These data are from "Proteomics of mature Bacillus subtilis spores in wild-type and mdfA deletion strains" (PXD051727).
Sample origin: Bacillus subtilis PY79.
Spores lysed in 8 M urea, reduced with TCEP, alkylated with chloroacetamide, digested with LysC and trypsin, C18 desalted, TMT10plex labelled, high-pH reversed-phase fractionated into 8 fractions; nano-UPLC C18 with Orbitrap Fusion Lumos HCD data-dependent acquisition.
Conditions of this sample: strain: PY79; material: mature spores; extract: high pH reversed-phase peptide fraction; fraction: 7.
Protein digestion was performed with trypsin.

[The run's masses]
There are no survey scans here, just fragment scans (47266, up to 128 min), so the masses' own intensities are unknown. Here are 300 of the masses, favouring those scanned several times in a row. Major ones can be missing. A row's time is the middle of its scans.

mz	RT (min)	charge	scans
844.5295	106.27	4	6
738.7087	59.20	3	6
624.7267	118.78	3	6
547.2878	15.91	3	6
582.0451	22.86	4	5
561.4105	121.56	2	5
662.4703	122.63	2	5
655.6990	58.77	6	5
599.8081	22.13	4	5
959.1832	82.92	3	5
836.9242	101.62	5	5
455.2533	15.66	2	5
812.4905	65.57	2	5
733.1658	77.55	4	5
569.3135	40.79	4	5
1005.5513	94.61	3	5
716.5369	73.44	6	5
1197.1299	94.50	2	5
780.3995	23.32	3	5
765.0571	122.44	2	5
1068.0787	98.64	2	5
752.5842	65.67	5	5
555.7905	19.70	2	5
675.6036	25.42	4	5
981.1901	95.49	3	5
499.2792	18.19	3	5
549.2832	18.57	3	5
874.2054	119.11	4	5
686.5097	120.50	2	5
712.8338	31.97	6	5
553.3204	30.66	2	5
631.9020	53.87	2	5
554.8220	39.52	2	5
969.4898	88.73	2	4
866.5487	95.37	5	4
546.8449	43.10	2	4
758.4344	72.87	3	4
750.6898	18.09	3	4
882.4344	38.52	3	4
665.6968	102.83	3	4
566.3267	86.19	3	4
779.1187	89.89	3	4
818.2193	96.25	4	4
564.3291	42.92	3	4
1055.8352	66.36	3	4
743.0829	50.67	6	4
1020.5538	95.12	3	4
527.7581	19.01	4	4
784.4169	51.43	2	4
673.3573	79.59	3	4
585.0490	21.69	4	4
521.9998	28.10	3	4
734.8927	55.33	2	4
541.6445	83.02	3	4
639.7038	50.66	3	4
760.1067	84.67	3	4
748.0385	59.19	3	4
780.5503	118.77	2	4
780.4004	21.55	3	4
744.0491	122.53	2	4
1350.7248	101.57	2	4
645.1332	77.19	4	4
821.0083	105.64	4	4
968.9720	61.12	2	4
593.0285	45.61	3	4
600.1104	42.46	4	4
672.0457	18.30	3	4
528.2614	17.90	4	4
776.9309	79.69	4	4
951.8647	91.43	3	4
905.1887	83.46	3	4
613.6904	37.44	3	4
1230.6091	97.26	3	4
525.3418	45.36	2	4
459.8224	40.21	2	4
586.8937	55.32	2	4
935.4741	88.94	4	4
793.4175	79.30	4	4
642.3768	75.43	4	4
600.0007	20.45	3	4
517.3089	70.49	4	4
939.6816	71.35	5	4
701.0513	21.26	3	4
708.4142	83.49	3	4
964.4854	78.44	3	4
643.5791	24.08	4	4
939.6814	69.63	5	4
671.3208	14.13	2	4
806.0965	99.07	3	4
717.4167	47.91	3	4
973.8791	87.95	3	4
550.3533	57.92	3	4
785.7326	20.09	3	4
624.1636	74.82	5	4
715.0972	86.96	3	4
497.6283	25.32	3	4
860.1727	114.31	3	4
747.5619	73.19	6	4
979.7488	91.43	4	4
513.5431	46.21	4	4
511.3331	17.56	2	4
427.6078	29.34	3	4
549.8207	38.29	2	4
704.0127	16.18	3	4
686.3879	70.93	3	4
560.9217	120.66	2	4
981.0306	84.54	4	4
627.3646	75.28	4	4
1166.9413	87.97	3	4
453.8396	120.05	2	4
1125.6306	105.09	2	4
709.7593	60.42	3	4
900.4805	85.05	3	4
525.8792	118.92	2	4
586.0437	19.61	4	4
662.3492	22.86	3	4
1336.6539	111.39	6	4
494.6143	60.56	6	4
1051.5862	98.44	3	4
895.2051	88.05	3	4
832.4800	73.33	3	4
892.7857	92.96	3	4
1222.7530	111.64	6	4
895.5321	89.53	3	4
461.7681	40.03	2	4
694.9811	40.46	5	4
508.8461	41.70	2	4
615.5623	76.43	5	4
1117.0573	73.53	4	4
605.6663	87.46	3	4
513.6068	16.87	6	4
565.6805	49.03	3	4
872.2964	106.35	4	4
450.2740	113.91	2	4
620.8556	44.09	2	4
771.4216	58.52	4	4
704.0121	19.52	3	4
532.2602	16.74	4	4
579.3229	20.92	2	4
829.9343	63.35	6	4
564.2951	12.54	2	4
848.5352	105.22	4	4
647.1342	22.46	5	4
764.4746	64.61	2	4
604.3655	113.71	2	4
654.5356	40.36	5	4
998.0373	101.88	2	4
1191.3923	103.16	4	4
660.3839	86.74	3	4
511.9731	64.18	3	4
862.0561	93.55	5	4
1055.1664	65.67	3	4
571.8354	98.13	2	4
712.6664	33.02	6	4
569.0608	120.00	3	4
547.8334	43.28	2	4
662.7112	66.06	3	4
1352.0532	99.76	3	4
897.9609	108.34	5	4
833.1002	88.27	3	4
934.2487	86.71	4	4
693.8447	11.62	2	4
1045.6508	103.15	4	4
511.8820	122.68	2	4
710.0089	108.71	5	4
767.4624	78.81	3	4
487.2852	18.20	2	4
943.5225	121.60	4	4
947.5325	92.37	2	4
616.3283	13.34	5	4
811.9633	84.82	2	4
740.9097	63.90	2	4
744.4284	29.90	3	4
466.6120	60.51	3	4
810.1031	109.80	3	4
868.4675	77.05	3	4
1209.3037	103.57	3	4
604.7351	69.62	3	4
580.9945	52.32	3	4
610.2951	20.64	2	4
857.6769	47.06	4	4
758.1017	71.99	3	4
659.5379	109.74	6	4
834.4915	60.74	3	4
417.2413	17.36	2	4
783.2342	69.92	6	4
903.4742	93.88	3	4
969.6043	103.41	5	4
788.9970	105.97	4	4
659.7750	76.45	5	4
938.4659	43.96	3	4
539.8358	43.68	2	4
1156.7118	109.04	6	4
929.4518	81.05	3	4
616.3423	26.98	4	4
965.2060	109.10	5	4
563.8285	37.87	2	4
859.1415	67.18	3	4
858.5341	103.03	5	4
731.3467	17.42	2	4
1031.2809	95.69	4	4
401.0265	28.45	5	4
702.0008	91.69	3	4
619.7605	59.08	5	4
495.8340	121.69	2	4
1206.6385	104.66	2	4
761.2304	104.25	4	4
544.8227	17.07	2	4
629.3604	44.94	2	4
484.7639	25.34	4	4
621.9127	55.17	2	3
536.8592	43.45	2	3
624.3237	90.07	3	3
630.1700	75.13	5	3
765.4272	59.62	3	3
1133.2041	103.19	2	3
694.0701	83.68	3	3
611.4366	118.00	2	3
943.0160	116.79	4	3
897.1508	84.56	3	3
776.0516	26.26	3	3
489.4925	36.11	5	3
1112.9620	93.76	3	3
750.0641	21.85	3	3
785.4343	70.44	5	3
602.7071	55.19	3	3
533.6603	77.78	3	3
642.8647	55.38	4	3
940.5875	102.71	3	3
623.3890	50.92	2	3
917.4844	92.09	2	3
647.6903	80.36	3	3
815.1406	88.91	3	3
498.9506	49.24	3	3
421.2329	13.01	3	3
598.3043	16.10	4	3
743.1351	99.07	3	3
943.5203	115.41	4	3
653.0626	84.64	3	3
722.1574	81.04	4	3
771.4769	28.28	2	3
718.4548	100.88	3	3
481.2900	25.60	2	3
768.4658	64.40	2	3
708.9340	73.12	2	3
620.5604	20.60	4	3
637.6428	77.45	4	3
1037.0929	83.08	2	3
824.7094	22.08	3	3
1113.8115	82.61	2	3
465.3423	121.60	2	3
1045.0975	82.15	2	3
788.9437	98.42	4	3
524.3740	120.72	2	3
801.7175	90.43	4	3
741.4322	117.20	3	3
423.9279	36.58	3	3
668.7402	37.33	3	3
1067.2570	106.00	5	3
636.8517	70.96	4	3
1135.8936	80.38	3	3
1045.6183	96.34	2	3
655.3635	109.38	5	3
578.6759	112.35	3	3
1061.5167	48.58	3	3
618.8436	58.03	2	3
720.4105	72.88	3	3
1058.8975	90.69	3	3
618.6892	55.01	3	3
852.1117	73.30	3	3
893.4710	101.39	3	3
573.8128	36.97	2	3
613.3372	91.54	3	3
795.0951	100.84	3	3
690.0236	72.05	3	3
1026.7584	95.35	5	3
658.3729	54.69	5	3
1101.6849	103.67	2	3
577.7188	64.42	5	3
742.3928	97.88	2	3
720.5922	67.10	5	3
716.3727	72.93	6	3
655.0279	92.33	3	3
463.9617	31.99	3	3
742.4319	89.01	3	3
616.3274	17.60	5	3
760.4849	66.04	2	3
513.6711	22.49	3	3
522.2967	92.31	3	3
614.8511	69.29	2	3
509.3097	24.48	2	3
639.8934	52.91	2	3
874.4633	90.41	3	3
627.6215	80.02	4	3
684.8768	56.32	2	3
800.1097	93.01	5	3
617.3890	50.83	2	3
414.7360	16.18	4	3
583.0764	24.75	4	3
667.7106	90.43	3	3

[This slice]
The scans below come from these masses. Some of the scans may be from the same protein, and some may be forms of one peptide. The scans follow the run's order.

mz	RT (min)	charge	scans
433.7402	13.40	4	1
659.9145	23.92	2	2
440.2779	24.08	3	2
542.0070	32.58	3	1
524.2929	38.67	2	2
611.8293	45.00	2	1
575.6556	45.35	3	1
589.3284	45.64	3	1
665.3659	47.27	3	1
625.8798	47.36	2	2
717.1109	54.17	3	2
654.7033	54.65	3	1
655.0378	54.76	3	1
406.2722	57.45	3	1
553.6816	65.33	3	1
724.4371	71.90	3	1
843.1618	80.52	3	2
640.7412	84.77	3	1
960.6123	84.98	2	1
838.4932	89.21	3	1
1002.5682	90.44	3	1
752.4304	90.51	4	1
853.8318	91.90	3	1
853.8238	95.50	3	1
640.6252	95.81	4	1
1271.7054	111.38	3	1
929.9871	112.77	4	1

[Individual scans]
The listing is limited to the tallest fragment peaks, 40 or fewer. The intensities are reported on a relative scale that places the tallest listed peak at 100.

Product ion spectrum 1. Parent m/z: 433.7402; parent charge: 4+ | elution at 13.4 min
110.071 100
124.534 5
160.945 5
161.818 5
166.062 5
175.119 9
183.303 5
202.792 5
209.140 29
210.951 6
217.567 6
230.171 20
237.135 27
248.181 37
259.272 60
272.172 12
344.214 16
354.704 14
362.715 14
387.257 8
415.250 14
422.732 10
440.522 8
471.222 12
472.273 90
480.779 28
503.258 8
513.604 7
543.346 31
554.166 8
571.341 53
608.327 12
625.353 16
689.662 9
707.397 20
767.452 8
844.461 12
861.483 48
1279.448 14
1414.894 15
ID: (tmt)-NAGVHVHVM(ox)NRPR 0.95
Identified fragments:
immonium H: 110.07
b3: 472.27
b4: 571.34
y7-CH4SO: 861.48
a4: 543.35
cleaved tag: 230.17
y5-CH4SO: 625.35
b1: 344.21
b5^2: 354.70
b2: 415.25
y2: 272.17
y1: 175.12
a2: 387.26

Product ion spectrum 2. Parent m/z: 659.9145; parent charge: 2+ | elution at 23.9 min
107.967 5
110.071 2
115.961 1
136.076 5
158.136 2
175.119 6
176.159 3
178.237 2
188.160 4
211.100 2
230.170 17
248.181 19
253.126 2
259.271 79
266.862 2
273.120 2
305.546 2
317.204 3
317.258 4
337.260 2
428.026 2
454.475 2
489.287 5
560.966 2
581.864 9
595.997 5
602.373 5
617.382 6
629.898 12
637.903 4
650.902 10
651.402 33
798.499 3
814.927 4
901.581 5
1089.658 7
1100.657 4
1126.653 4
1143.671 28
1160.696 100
ID: (tmt)-STALANK(tmt)R 0.98
Identified fragments:
precursor-NH3^2: 651.40
cleaved tag: 230.17
y1: 175.12
y6: 901.58
b4: 602.37
b3: 489.29
b1: 317.20

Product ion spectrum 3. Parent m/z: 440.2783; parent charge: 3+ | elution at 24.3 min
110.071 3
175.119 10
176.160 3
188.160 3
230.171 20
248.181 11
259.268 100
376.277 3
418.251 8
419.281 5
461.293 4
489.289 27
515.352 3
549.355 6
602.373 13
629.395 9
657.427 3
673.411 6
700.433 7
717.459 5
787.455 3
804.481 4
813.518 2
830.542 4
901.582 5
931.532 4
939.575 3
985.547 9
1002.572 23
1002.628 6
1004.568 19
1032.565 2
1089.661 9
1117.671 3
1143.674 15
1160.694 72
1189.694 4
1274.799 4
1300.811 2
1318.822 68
Same neutral mass as scan 2, at another charge and at about the same time. Recurring here: scan 2's b3, b4, y1 and y6.
ID: (tmt)-STALANK(tmt)R 0.99
Identified fragments:
precursor: 1318.82
b3: 489.29
cleaved tag: 230.17
b4: 602.37
y1: 175.12
y3-NH3: 629.40
b2: 418.25
y4-NH3: 700.43
b5: 673.41
y7: 1002.63
y6: 901.58
y4: 717.46
a3: 461.29
y5: 830.54
y2-NH3: 515.35
b6: 787.46
y5-NH3: 813.52

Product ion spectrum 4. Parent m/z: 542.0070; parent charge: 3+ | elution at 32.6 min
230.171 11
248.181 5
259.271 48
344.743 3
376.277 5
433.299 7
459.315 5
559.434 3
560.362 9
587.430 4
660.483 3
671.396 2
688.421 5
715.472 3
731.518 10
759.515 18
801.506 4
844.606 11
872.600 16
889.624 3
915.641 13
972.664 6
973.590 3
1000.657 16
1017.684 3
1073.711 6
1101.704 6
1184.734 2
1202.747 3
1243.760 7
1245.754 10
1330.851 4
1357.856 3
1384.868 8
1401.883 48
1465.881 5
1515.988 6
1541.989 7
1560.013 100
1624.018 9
ID: (tmt)-K(tmt)TALQTM(ox)K(tmt) 0.99
Identified fragments:
b3: 759.52
b4: 872.60
b5: 1000.66
a4: 844.61
cleaved tag: 230.17
a3: 731.52
y3-CH4SO: 560.36
precursor: 1624.02
a5: 972.66
b6: 1101.70
a6: 1073.71
y4-CH4SO: 688.42
y1: 376.28
y2-CH4SO: 459.32
b1: 587.43
y5-CH4SO: 801.51
b2^2: 344.74
y7-CH4SO: 973.59
a2: 660.48
a1: 559.43

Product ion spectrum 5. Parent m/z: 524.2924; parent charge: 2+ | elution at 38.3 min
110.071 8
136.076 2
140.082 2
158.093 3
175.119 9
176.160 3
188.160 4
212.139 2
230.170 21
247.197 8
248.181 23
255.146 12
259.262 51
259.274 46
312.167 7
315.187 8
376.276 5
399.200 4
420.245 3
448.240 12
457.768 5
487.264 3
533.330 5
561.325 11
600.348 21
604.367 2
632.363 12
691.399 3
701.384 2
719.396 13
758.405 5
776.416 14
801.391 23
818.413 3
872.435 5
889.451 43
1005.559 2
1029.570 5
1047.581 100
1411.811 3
ID: (tmt)-W(diox)LASGPR 0.90
Identified fragments:
precursor: 1047.58
cleaved tag: 230.17
y6: 600.35
b5: 776.42
b4: 719.40
b3: 632.36
y2-NH3: 255.15
b1: 448.24
b2: 561.33
y1: 175.12
y3-NH3: 312.17
b5-H2O: 758.41
a2: 533.33
y4-NH3: 399.20
y1-NH3: 158.09
y5: 487.26
a1: 420.25
a4: 691.40
a3: 604.37
b4-H2O: 701.38

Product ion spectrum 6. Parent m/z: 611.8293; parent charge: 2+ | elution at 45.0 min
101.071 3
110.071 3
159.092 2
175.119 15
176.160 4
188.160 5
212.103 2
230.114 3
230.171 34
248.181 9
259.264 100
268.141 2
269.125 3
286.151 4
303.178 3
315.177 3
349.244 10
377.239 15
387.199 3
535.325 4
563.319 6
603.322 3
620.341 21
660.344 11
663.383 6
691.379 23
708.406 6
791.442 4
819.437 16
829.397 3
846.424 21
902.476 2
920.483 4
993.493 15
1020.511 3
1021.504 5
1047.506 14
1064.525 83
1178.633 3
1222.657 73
ID: (tmt)-FWGAQTQR 0.99
Identified fragments:
precursor: 1222.66
cleaved tag: 230.17
b4: 691.38
y7: 846.42
b3: 620.34
b5: 819.44
y1: 175.12
b1: 377.24
y6: 660.34
a1: 349.24
a4: 663.38
b2: 563.32
y2-NH3: 286.15
a5: 791.44
b6: 920.48
a2: 535.33
y7-NH3: 829.40
immonium Q: 101.07
y3-NH3: 387.20
y5: 603.32
y2: 303.18
immonium W: 159.09
b6-H2O: 902.48

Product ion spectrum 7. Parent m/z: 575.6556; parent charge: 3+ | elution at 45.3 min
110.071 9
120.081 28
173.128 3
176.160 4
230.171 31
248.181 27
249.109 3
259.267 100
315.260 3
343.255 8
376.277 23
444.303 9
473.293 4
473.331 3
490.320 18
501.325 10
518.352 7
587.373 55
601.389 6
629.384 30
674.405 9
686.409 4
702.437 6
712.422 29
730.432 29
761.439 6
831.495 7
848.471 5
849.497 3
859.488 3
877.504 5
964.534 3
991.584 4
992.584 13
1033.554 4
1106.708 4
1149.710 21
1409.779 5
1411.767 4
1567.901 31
ID: (tmt)-LTGQTFSSSPNK(tmt) 0.99
Identified fragments:
y3: 587.37
cleaved tag: 230.17
b4: 629.38
b5: 730.43
b5-H2O: 712.42
immonium F: 120.08
y1: 376.28
y2: 490.32
b3: 501.33
b2: 444.30
y4: 674.41
b1: 343.26
a4: 601.39
a5: 702.44
y5: 761.44
y6: 848.47
b6: 877.50
y2-NH3: 473.29
b8-H2O: 1033.55
b6-H2O: 859.49
a3: 473.33
b7: 964.53
a1: 315.26

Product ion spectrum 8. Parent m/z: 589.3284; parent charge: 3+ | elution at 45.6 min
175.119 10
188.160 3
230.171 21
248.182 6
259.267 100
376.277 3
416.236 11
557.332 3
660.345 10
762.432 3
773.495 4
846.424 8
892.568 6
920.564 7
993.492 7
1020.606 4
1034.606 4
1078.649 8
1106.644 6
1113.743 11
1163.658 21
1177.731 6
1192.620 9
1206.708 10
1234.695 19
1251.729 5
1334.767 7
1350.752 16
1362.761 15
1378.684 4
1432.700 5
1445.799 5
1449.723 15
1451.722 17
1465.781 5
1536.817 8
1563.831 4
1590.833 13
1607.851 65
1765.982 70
Against scan 6, this peptide measures about 543.32 Da heavier. Shared peaks include that scan's y1, y6 and y7. Shifted by that mass: that scan's b1 to 920.56 (b4 here), b2 to 1106.64 (b5 here), b3 to 1163.66 (b6 here), b4 to 1234.70 (b7 here), b5 to 1362.76 (b8 here).
ID: (tmt)-ADK(tmt)FWGAQTQR 0.99
Identified fragments:
precursor: 1765.98
b6: 1163.66
cleaved tag: 230.17
b7: 1234.70
y9: 1350.75
b8: 1362.76
b2: 416.24
y1: 175.12
y6: 660.35
a7: 1206.71
y7: 846.42
a5: 1078.65
b4: 920.56
a8: 1334.77
y8: 993.49
b5: 1106.64
a4: 892.57
y10: 1465.78
b9-H2O: 1445.80
b3: 773.50

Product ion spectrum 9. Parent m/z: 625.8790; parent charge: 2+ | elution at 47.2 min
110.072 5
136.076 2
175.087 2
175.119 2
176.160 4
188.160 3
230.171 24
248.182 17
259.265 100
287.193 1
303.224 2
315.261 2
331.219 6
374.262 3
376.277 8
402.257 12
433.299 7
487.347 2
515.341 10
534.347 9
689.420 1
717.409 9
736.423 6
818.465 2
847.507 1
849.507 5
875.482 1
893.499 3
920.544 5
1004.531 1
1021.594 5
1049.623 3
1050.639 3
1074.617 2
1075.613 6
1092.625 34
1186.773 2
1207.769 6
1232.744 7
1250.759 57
ID: (tmt)-TALQTMK(tmt) 0.90
Identified fragments:
precursor: 1250.76
cleaved tag: 230.17
b2: 402.26
b3: 515.34
y1: 376.28
b1: 331.22
y4: 736.42
y5: 849.51
y6: 920.54
a2: 374.26
a1: 303.22
a3: 487.35
b6: 875.48

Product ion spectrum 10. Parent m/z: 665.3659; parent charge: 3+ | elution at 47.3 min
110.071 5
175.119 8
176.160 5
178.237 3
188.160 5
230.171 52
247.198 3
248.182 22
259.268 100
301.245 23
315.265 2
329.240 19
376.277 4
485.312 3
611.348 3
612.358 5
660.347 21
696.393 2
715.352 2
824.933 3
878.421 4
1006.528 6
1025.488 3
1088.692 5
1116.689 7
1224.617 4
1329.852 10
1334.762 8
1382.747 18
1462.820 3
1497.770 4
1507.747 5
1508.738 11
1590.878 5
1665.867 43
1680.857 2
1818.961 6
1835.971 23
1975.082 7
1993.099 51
Relative to scan 8, this peptide measures about 228.11 Da heavier. Recurring here: scan 8's y1 and y6. Shifted by that mass: that scan's b5 to 1334.76 (b7 here), b7 to 1462.82 (b9 here), b8 to 1590.88 (b10 here).
ID: (tmt)-VPADK(tmt)FW(diox)GAQTQR 0.90
Identified fragments:
cleaved tag: 230.17
y12: 1665.87
a1: 301.25
y6: 660.35
b1: 329.24
y9: 1382.75
b7: 1334.76
y1: 175.12
b6: 1116.69
PADK(tmt)FW(diox) internal: 1006.53
b4: 612.36
a6: 1088.69
b10: 1590.88
y10: 1497.77
y7: 878.42
b5^2: 485.31
y8: 1025.49
b9: 1462.82
b8^2: 696.39

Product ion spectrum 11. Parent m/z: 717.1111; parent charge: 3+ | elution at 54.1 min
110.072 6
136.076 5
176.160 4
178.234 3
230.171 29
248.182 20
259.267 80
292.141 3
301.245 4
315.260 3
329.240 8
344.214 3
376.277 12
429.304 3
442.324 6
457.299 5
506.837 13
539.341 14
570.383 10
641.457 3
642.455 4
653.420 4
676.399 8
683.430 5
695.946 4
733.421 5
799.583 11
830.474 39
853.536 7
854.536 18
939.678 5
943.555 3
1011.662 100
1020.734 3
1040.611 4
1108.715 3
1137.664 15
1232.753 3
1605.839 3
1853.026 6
ID: (tmt)-VIK(tmt)PDPPIPGHYK(tmt) as its M+1 isotope 0.99
Identified fragments:
b5: 1011.66
y5: 830.47
cleaved tag: 230.17
y8: 1137.66
y2: 539.34
y1: 376.28
b3: 799.58
y3: 676.40
b1: 329.24
immonium H: 110.07
b2: 442.32
immonium Y: 136.08
IK(tmt)PD internal: 683.43
y4: 733.42
a1: 301.25
y7: 1040.61
b6: 1108.72
y6: 943.56
PGH internal: 292.14

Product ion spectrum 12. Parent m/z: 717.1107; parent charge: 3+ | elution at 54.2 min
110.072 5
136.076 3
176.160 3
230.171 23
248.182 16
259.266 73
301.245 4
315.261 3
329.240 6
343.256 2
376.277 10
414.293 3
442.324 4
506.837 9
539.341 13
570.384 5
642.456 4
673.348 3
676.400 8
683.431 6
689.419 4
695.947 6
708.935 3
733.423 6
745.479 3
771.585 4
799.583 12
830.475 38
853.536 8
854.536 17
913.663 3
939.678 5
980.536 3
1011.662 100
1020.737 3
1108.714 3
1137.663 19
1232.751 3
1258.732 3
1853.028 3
ID: (tmt)-VIK(tmt)PDPPIPGHYK(tmt) as its M+1 isotope 0.99
Identified fragments:
b5: 1011.66
y5: 830.48
cleaved tag: 230.17
y8: 1137.66
y2: 539.34
b3: 799.58
y1: 376.28
y3: 676.40
b1: 329.24
IK(tmt)PD internal: 683.43
y4: 733.42
immonium H: 110.07
b2: 442.32
a3: 771.59
a1: 301.25
b6: 1108.71
immonium Y: 136.08

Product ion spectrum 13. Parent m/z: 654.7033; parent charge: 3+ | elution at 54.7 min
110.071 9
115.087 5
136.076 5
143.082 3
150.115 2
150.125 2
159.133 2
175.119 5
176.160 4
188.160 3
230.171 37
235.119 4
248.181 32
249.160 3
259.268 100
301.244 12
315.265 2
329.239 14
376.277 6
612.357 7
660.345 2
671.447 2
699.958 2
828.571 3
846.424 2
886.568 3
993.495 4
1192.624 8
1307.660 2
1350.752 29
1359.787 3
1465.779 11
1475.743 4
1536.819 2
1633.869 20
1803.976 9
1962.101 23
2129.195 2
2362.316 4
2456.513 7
Relative to scan 10, this peptide measures about 31.99 Da lighter. The peaks in common include that scan's b1, b4, y1 and y6. Moved by the same mass: scan 10's y7 to 846.42, y8 to 993.50, y9 to 1350.75, y10 to 1465.78, y12 to 1633.87.
ID: (tmt)-VPADK(tmt)FWGAQTQR 0.99
Identified fragments:
cleaved tag: 230.17
y9: 1350.75
precursor: 1962.10
y12: 1633.87
b1: 329.24
a1: 301.24
y10: 1465.78
b4: 612.36
y1: 175.12
y8: 993.50
b8: 1359.79
y7: 846.42
y11: 1536.82
y6: 660.35

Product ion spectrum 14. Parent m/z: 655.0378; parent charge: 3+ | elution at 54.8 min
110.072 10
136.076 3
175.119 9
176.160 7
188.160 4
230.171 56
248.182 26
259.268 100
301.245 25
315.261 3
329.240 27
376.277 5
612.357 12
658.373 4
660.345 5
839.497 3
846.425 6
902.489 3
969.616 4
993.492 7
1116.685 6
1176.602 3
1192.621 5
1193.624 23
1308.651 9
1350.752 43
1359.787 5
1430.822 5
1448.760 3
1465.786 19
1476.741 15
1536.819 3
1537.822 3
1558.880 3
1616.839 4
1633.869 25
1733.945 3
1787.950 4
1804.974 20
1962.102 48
ID: (tmt)-VPADK(tmt)FWGAQTQR as its M+1 isotope 0.99
Identified fragments:
cleaved tag: 230.17
precursor: 1962.10
y9: 1350.75
b1: 329.24
a1: 301.25
y12: 1633.87
y10: 1465.79
b4: 612.36
y1: 175.12
y8: 993.49
y7: 846.43
b6: 1116.69
y6: 660.35
b8: 1359.79
b9: 1430.82
b5: 969.62
y12-NH3: 1616.84
y10-NH3: 1448.76
y11 13C: 1537.82
b10: 1558.88
y11: 1536.82

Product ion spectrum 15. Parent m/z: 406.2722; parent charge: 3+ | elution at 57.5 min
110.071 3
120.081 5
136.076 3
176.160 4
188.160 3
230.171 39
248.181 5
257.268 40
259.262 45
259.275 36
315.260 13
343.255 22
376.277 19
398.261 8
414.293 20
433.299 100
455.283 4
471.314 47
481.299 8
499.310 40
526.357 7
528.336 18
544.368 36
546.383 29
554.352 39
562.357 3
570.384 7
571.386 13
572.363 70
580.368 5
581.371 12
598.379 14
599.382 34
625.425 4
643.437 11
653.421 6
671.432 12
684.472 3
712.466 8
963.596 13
ID: (tmt)-IAGTVLGK(tmt) 0.99
Identified fragments:
y2: 433.30
b4: 572.36
b3: 471.31
b4-H2O: 554.35
cleaved tag: 230.17
a4: 544.37
y3: 546.38
b1: 343.26
b2: 414.29
y1: 376.28
a1: 315.26
b5: 671.43
a5: 643.44
b5-H2O: 653.42

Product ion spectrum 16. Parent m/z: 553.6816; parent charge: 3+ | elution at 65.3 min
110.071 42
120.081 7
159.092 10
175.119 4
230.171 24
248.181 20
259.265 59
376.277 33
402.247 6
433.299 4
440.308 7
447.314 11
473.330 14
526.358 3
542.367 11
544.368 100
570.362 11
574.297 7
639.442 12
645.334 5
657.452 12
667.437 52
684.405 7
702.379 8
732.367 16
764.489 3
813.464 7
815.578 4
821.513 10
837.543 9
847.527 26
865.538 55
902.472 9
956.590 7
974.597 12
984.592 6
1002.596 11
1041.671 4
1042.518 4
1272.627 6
ID: (tmt)-PINIPTHLPAK(tmt) 0.99
Identified fragments:
y3: 544.37
b6: 865.54
b4: 667.44
immonium H: 110.07
y1: 376.28
b6-H2O: 847.53
cleaved tag: 230.17
y4: 657.45
y4-H2O: 639.44
y7-H2O: 974.60
y2: 447.31
b7: 1002.60
a6: 837.54
b2: 440.31
b7-H2O: 984.59
a3: 526.36
b5: 764.49

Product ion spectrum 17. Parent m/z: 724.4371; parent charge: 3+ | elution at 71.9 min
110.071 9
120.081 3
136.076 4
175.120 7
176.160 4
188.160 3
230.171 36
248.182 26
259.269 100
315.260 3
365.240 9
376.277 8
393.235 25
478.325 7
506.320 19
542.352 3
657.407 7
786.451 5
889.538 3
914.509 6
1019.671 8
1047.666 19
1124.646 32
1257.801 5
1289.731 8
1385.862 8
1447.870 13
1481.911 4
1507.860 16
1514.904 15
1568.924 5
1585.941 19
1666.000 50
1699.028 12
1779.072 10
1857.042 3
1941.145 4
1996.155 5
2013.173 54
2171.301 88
ID: (tmt)-YIPSK(tmt)PLQEALINAR 0.99
Identified fragments:
precursor: 2171.30
y13: 1666.00
cleaved tag: 230.17
y10: 1124.65
b1: 393.24
b5: 1047.67
b10: 1585.94
b2: 506.32
b9: 1514.90
b11: 1699.03
y14: 1779.07
a1: 365.24
b8: 1385.86
a5: 1019.67
y6: 657.41
y1: 175.12
a2: 478.33
y8: 914.51
b7: 1257.80
y7: 786.45
y11: 1481.91
immonium Y: 136.08
PSK(tmt) internal: 542.35

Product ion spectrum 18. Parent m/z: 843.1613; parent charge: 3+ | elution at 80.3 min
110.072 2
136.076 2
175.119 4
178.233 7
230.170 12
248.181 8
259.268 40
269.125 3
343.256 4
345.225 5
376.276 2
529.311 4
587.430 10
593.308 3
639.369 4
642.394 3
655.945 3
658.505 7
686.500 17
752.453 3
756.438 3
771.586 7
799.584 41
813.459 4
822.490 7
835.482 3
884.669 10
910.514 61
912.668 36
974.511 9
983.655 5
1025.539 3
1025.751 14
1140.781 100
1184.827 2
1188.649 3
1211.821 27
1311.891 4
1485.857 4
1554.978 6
ID: (tmt)-K(tmt)VLLIDAVQDPGNLGTM(ox)IR 0.99
Identified fragments:
b6: 1140.78
y9-CH4SO: 910.51
b3: 799.58
b4: 912.67
b7: 1211.82
b2: 686.50
b5: 1025.75
cleaved tag: 230.17
b1: 587.43
a4: 884.67
y9: 974.51
a2: 658.51
a3: 771.59
y5-CH4SO: 529.31
y1: 175.12
y8-CH4SO: 813.46
PGN internal: 269.13
y5: 593.31
y10-CH4SO: 1025.54
b8^2: 655.95
y7-CH4SO: 756.44
y6-CH4SO: 642.39

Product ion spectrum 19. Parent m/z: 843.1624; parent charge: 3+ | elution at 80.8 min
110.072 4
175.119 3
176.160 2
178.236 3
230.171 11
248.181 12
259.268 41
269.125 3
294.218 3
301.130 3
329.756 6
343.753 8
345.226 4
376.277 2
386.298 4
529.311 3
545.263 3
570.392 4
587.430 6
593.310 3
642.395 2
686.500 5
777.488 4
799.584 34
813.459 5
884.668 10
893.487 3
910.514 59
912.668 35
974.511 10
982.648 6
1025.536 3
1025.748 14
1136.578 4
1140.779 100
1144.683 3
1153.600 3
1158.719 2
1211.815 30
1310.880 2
Same precursor as scan 18. Shared peaks include scan 18's b3, b4, b5, b6, b7, y1, y5 and y9.
ID: (tmt)-K(tmt)VLLIDAVQDPGNLGTM(ox)IR 0.99
Identified fragments:
b6: 1140.78
y9-CH4SO: 910.51
b4: 912.67
b3: 799.58
b7: 1211.82
b5: 1025.75
cleaved tag: 230.17
a4: 884.67
y9: 974.51
b2^2: 343.75
b1: 587.43
y8-CH4SO: 813.46
b2: 686.50
b10^2: 777.49
PGN internal: 269.13
y1: 175.12
y5-CH4SO: 529.31
y11-CH4SO: 1153.60
y5: 593.31
b1^2: 294.22
y10-CH4SO: 1025.54
b8: 1310.88
y6-CH4SO: 642.40

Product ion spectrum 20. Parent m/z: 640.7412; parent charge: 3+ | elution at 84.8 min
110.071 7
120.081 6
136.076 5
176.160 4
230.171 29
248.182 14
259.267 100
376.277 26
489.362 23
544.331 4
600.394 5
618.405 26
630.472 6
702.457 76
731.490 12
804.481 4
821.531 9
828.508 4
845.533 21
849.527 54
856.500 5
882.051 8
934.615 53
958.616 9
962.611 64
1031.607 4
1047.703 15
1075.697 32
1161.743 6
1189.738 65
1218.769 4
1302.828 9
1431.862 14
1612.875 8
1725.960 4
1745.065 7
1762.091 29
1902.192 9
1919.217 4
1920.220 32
ID: (tmt)-K(tmt)DFLINIELK(tmt) 0.99
Identified fragments:
b2: 702.46
b6: 1189.74
b4: 962.61
b3: 849.53
a4: 934.62
precursor: 1920.22
b5: 1075.70
cleaved tag: 230.17
y3: 618.41
y1: 376.28
y2: 489.36
y5: 845.53
a5: 1047.70
b8: 1431.86
y4: 731.49
b7: 1302.83
a3: 821.53
y6: 958.62
immonium F: 120.08
a6: 1161.74
y3-H2O: 600.39
y5-NH3: 828.51
y8: 1218.77

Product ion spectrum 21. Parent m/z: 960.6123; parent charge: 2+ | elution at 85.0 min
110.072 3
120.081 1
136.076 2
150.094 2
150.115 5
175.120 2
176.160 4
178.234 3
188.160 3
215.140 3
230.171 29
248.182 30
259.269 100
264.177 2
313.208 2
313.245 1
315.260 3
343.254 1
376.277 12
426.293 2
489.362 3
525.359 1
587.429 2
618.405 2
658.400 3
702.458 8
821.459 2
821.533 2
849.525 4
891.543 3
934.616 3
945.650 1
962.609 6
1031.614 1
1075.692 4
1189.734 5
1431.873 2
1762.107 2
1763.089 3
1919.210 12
The same neutral mass as scan 20, at another charge and at about the same time. Shared peaks include that scan's b3, b4, b5, b6, b8, y1, y2 and y3.
ID: (tmt)-K(tmt)DFLINIELK(tmt) 0.99
Identified fragments:
cleaved tag: 230.17
y1: 376.28
b2: 702.46
b4: 962.61
b6: 1189.73
b5: 1075.69
b3: 849.53
y2: 489.36
y9-H2O^2: 658.40
a4: 934.62
b1: 587.43
b8: 1431.87
a3: 821.53
y3: 618.41
immonium F: 120.08

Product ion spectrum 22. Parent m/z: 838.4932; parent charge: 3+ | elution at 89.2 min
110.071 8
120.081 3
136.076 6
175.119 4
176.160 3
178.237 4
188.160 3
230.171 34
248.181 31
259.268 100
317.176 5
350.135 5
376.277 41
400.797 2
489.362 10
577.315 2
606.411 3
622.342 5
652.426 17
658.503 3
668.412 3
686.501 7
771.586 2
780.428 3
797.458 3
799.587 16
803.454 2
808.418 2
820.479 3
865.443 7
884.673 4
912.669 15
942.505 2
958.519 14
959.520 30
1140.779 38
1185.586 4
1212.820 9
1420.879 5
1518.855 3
ID: (tmt)-K(tmt)VLLIDAVQDPGNLGTMIR as its M+2 isotope 0.60; alternatively (tmt)-K(tmt)VLLIDAVQ(deam)DPGNLGTMIR as its M+1 isotope 0.25
Identified fragments (top candidate):
b6: 1140.78
cleaved tag: 230.17
y9 13C: 959.52
b3: 799.59
b4: 912.67
y9: 958.52
b2: 686.50
y1: 175.12
a4: 884.67
a2: 658.50
b7^2: 606.41
a3: 771.59
y5: 577.32

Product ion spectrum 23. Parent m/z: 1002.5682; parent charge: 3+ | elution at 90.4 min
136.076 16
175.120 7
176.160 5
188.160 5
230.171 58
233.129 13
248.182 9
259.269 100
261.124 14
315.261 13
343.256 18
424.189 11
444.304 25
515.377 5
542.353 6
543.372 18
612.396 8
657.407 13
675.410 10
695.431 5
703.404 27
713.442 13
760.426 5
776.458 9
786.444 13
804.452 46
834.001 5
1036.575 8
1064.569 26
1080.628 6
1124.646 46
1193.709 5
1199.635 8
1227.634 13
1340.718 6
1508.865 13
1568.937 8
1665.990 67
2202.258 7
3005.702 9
Against scan 17, the neutral mass is about 834.39 Da heavier. Recurring here: scan 17's y1, y6, y7, y10 and y13. Moved by the same mass: scan 17's b1 to 1227.63 (b8 here), b2 to 1340.72 (b9 here).
ID: (tmt)-LTVC(cam)TPYYIPSK(tmt)PLQEALINAR 0.99
Identified fragments:
y13: 1665.99
cleaved tag: 230.17
b5: 804.45
y10: 1124.65
b4: 703.40
b7: 1064.57
b2: 444.30
b1: 343.26
b3: 543.37
immonium Y: 136.08
PY internal: 261.12
a1: 315.26
PY-CO internal: 233.13
y6: 657.41
y7: 786.44
b8: 1227.63
PYY internal: 424.19
a4: 675.41
y12-NH3^2: 776.46
precursor: 3005.70
y12: 1568.94
a7: 1036.58
a8: 1199.64
y17: 2202.26
y1: 175.12
b9: 1340.72
PSK(tmt) internal: 542.35
a3: 515.38

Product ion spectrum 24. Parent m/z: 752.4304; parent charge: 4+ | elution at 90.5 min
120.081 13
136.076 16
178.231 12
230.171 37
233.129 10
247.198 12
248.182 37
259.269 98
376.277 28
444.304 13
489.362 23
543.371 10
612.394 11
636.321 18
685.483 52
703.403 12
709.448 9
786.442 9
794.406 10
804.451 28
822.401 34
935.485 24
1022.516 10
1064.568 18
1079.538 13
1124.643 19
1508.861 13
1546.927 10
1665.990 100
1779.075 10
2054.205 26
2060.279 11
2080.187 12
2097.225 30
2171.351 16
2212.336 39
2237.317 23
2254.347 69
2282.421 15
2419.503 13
ID: (tmt)-LTVC(cam)TPYYIPSK(tmt)PLQEALINAR as its M+1 isotope 0.90
Identified fragments:
y13: 1665.99
cleaved tag: 230.17
b5: 804.45
y10: 1124.64
b7: 1064.57
immonium Y: 136.08
b2: 444.30
b4: 703.40
y14: 1779.08
b3: 543.37
y7: 786.44

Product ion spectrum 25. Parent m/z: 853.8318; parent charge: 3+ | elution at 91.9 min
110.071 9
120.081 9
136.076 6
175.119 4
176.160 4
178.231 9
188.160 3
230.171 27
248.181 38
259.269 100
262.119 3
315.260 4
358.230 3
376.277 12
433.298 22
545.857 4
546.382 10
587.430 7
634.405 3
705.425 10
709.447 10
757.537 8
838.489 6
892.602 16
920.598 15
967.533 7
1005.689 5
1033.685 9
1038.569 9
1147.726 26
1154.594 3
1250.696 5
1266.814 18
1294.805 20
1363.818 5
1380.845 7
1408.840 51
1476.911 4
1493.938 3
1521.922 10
ID: (tmt)-K(tmt)IGYIGGFNIAEEYLGK(tmt) 0.99
Identified fragments:
b9: 1408.84
cleaved tag: 230.17
b7: 1147.73
y2: 433.30
b8: 1294.81
a4: 892.60
b4: 920.60
y1: 376.28
b10: 1521.92
y4: 709.45
y3: 546.38
b5: 1033.69
immonium F: 120.08
y7: 1038.57
b3: 757.54
y6: 967.53
b1: 587.43
a9: 1380.85
y5: 838.49
immonium Y: 136.08
a5: 1005.69
b6^2: 545.86
FN internal: 262.12
a10: 1493.94

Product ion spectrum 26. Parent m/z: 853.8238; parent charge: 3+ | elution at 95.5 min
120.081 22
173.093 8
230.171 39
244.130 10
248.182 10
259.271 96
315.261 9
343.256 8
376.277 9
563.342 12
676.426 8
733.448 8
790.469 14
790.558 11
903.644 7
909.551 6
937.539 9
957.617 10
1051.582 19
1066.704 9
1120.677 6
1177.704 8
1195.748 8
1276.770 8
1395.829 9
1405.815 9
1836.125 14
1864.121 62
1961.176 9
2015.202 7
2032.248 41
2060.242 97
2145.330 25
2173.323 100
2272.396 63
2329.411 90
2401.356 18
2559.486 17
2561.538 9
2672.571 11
ID: (tmt)-IGYIGGFNIAEEYLGK(tmt)K(tmt) 0.90
Identified fragments:
cleaved tag: 230.17
immonium F: 120.08
b8: 1051.58
precursor: 2559.49
b6: 790.47
b3: 563.34
y3: 790.56
y5: 1066.70
a1: 315.26
y1: 376.28
y8: 1395.83
b7: 937.54
b4: 676.43
y6: 1195.75
b1: 343.26
b5: 733.45
y4: 903.64

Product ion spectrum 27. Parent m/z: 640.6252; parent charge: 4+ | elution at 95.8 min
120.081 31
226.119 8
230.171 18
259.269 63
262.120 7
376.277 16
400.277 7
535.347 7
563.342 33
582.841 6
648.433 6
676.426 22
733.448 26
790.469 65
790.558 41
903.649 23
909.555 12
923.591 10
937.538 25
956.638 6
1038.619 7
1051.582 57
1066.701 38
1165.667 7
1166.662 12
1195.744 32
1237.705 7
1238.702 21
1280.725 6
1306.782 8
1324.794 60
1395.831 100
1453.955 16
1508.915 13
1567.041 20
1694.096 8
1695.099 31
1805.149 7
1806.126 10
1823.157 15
Same neutral mass as scan 26, in a different charge state and at about the same time. Recurring here: scan 26's b7, b8, y1, y3, y4, y5, y6 and y8.
ID: (tmt)-IGYIGGFNIAEEYLGK(tmt)K(tmt) 0.99
Identified fragments:
y8: 1395.83
b6: 790.47
y7: 1324.79
b8: 1051.58
y3: 790.56
y5: 1066.70
b3: 563.34
y6: 1195.74
immonium F: 120.08
b5: 733.45
b7: 937.54
y4: 903.65
b4: 676.43
cleaved tag: 230.17
y1: 376.28
y9: 1508.92
y7-H2O: 1306.78
FN internal: 262.12
b2: 400.28
a3: 535.35
a4: 648.43

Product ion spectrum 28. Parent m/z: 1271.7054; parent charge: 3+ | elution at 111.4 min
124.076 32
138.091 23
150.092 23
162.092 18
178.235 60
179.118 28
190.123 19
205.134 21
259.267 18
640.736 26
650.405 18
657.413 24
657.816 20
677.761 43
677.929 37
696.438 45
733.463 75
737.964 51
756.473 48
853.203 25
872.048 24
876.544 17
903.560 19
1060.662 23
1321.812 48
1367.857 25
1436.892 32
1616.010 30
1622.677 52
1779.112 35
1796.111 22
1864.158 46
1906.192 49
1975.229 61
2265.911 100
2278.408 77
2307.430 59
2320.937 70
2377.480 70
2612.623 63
ID: unassigned

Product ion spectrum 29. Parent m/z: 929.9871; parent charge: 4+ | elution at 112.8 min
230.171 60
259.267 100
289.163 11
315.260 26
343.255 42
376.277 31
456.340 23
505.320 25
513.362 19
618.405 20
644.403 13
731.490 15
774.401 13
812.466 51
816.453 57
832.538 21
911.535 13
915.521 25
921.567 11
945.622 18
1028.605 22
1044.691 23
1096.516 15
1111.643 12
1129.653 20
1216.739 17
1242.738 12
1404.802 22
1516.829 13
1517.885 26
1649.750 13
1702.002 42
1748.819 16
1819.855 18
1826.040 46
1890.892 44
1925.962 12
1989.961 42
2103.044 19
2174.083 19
ID: (tmt)-SQSSNDTFPTAM(ox)HVAAVLAVYEQLVPALDQLR 0.90
Identified fragments:
cleaved tag: 230.17
y7: 812.47
b16: 1890.89
b17: 1989.96
b18: 2103.04
b19: 2174.08
b15: 1819.86
b14: 1748.82
b8: 1096.52
y8: 911.54
b13: 1649.75
b17-CH4SO: 1925.96

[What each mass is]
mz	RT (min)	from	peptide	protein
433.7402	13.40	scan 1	(tmt)-NAGVHVHVM(ox)NRPR	clsB
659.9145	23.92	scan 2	(tmt)-STALANK(tmt)R	fumC
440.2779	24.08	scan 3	(tmt)-STALANK(tmt)R	fumC
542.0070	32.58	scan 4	(tmt)-K(tmt)TALQTM(ox)K(tmt)	clsB
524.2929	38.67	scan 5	(tmt)-W(diox)LASGPR	fumC
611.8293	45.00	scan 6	(tmt)-FWGAQTQR	fumC
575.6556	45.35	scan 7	(tmt)-LTGQTFSSSPNK(tmt)	fumC
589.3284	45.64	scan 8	(tmt)-ADK(tmt)FWGAQTQR	fumC
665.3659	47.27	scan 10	(tmt)-VPADK(tmt)FW(diox)GAQTQR	fumC
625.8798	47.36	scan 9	(tmt)-TALQTMK(tmt)	clsB
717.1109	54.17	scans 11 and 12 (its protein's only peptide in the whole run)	(tmt)-VIK(tmt)PDPPIPGHYK(tmt) as its M+1 isotope	folB (rests on one peptide)
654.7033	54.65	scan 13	(tmt)-VPADK(tmt)FWGAQTQR	fumC
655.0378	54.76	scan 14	(tmt)-VPADK(tmt)FWGAQTQR as its M+1 isotope	fumC
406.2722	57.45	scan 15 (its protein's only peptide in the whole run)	(tmt)-IAGTVLGK(tmt)	folB (rests on one peptide)
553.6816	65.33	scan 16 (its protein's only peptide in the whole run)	(tmt)-PINIPTHLPAK(tmt)	metAA (rests on one peptide)
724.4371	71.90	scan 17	(tmt)-YIPSK(tmt)PLQEALINAR	clsB
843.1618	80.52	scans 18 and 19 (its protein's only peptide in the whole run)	(tmt)-K(tmt)VLLIDAVQDPGNLGTM(ox)IR	rlmP (rests on one peptide)
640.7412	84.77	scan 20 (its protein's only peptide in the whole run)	(tmt)-K(tmt)DFLINIELK(tmt)	yqiK (rests on one peptide)
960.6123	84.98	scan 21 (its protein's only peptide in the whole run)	(tmt)-K(tmt)DFLINIELK(tmt)	yqiK (rests on one peptide)
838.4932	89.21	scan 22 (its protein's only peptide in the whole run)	(tmt)-K(tmt)VLLIDAVQDPGNLGTMIR as its M+2 isotope (uncertain)	rlmP (rests on one peptide)
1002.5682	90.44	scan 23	(tmt)-LTVC(cam)TPYYIPSK(tmt)PLQEALINAR	clsB
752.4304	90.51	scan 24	(tmt)-LTVC(cam)TPYYIPSK(tmt)PLQEALINAR as its M+1 isotope	clsB
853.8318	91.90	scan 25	(tmt)-K(tmt)IGYIGGFNIAEEYLGK(tmt)	clsB
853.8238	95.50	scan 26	(tmt)-IGYIGGFNIAEEYLGK(tmt)K(tmt)	clsB
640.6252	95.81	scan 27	(tmt)-IGYIGGFNIAEEYLGK(tmt)K(tmt)	clsB
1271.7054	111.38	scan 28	unknown	-
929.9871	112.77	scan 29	(tmt)-SQSSNDTFPTAM(ox)HVAAVLAVYEQLVPALDQLR	fumC

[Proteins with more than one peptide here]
- Scans 1, 4, 9, 17, 23, 24, 25, 26 and 27: 7 peptides of Minor cardiolipin synthase ClsB (clsB, P45865). These scans cover residues 113-133, 155-172 and 249-270 of its 398 residues.
- Scans 2, 3, 5, 6, 7, 8, 10, 13, 14 and 29: 7 peptides of Fumarate hydratase class II (fumC, P07343). These scans cover residues 15-27, 53-60, 135-166, 251-262 and 295-301 of its 462 residues.
- Scans 11, 12 and 15: 2 peptides of Dihydroneopterin aldolase (folB, P28823). These scans cover residues 79-86 and 97-109 of its 120 residues.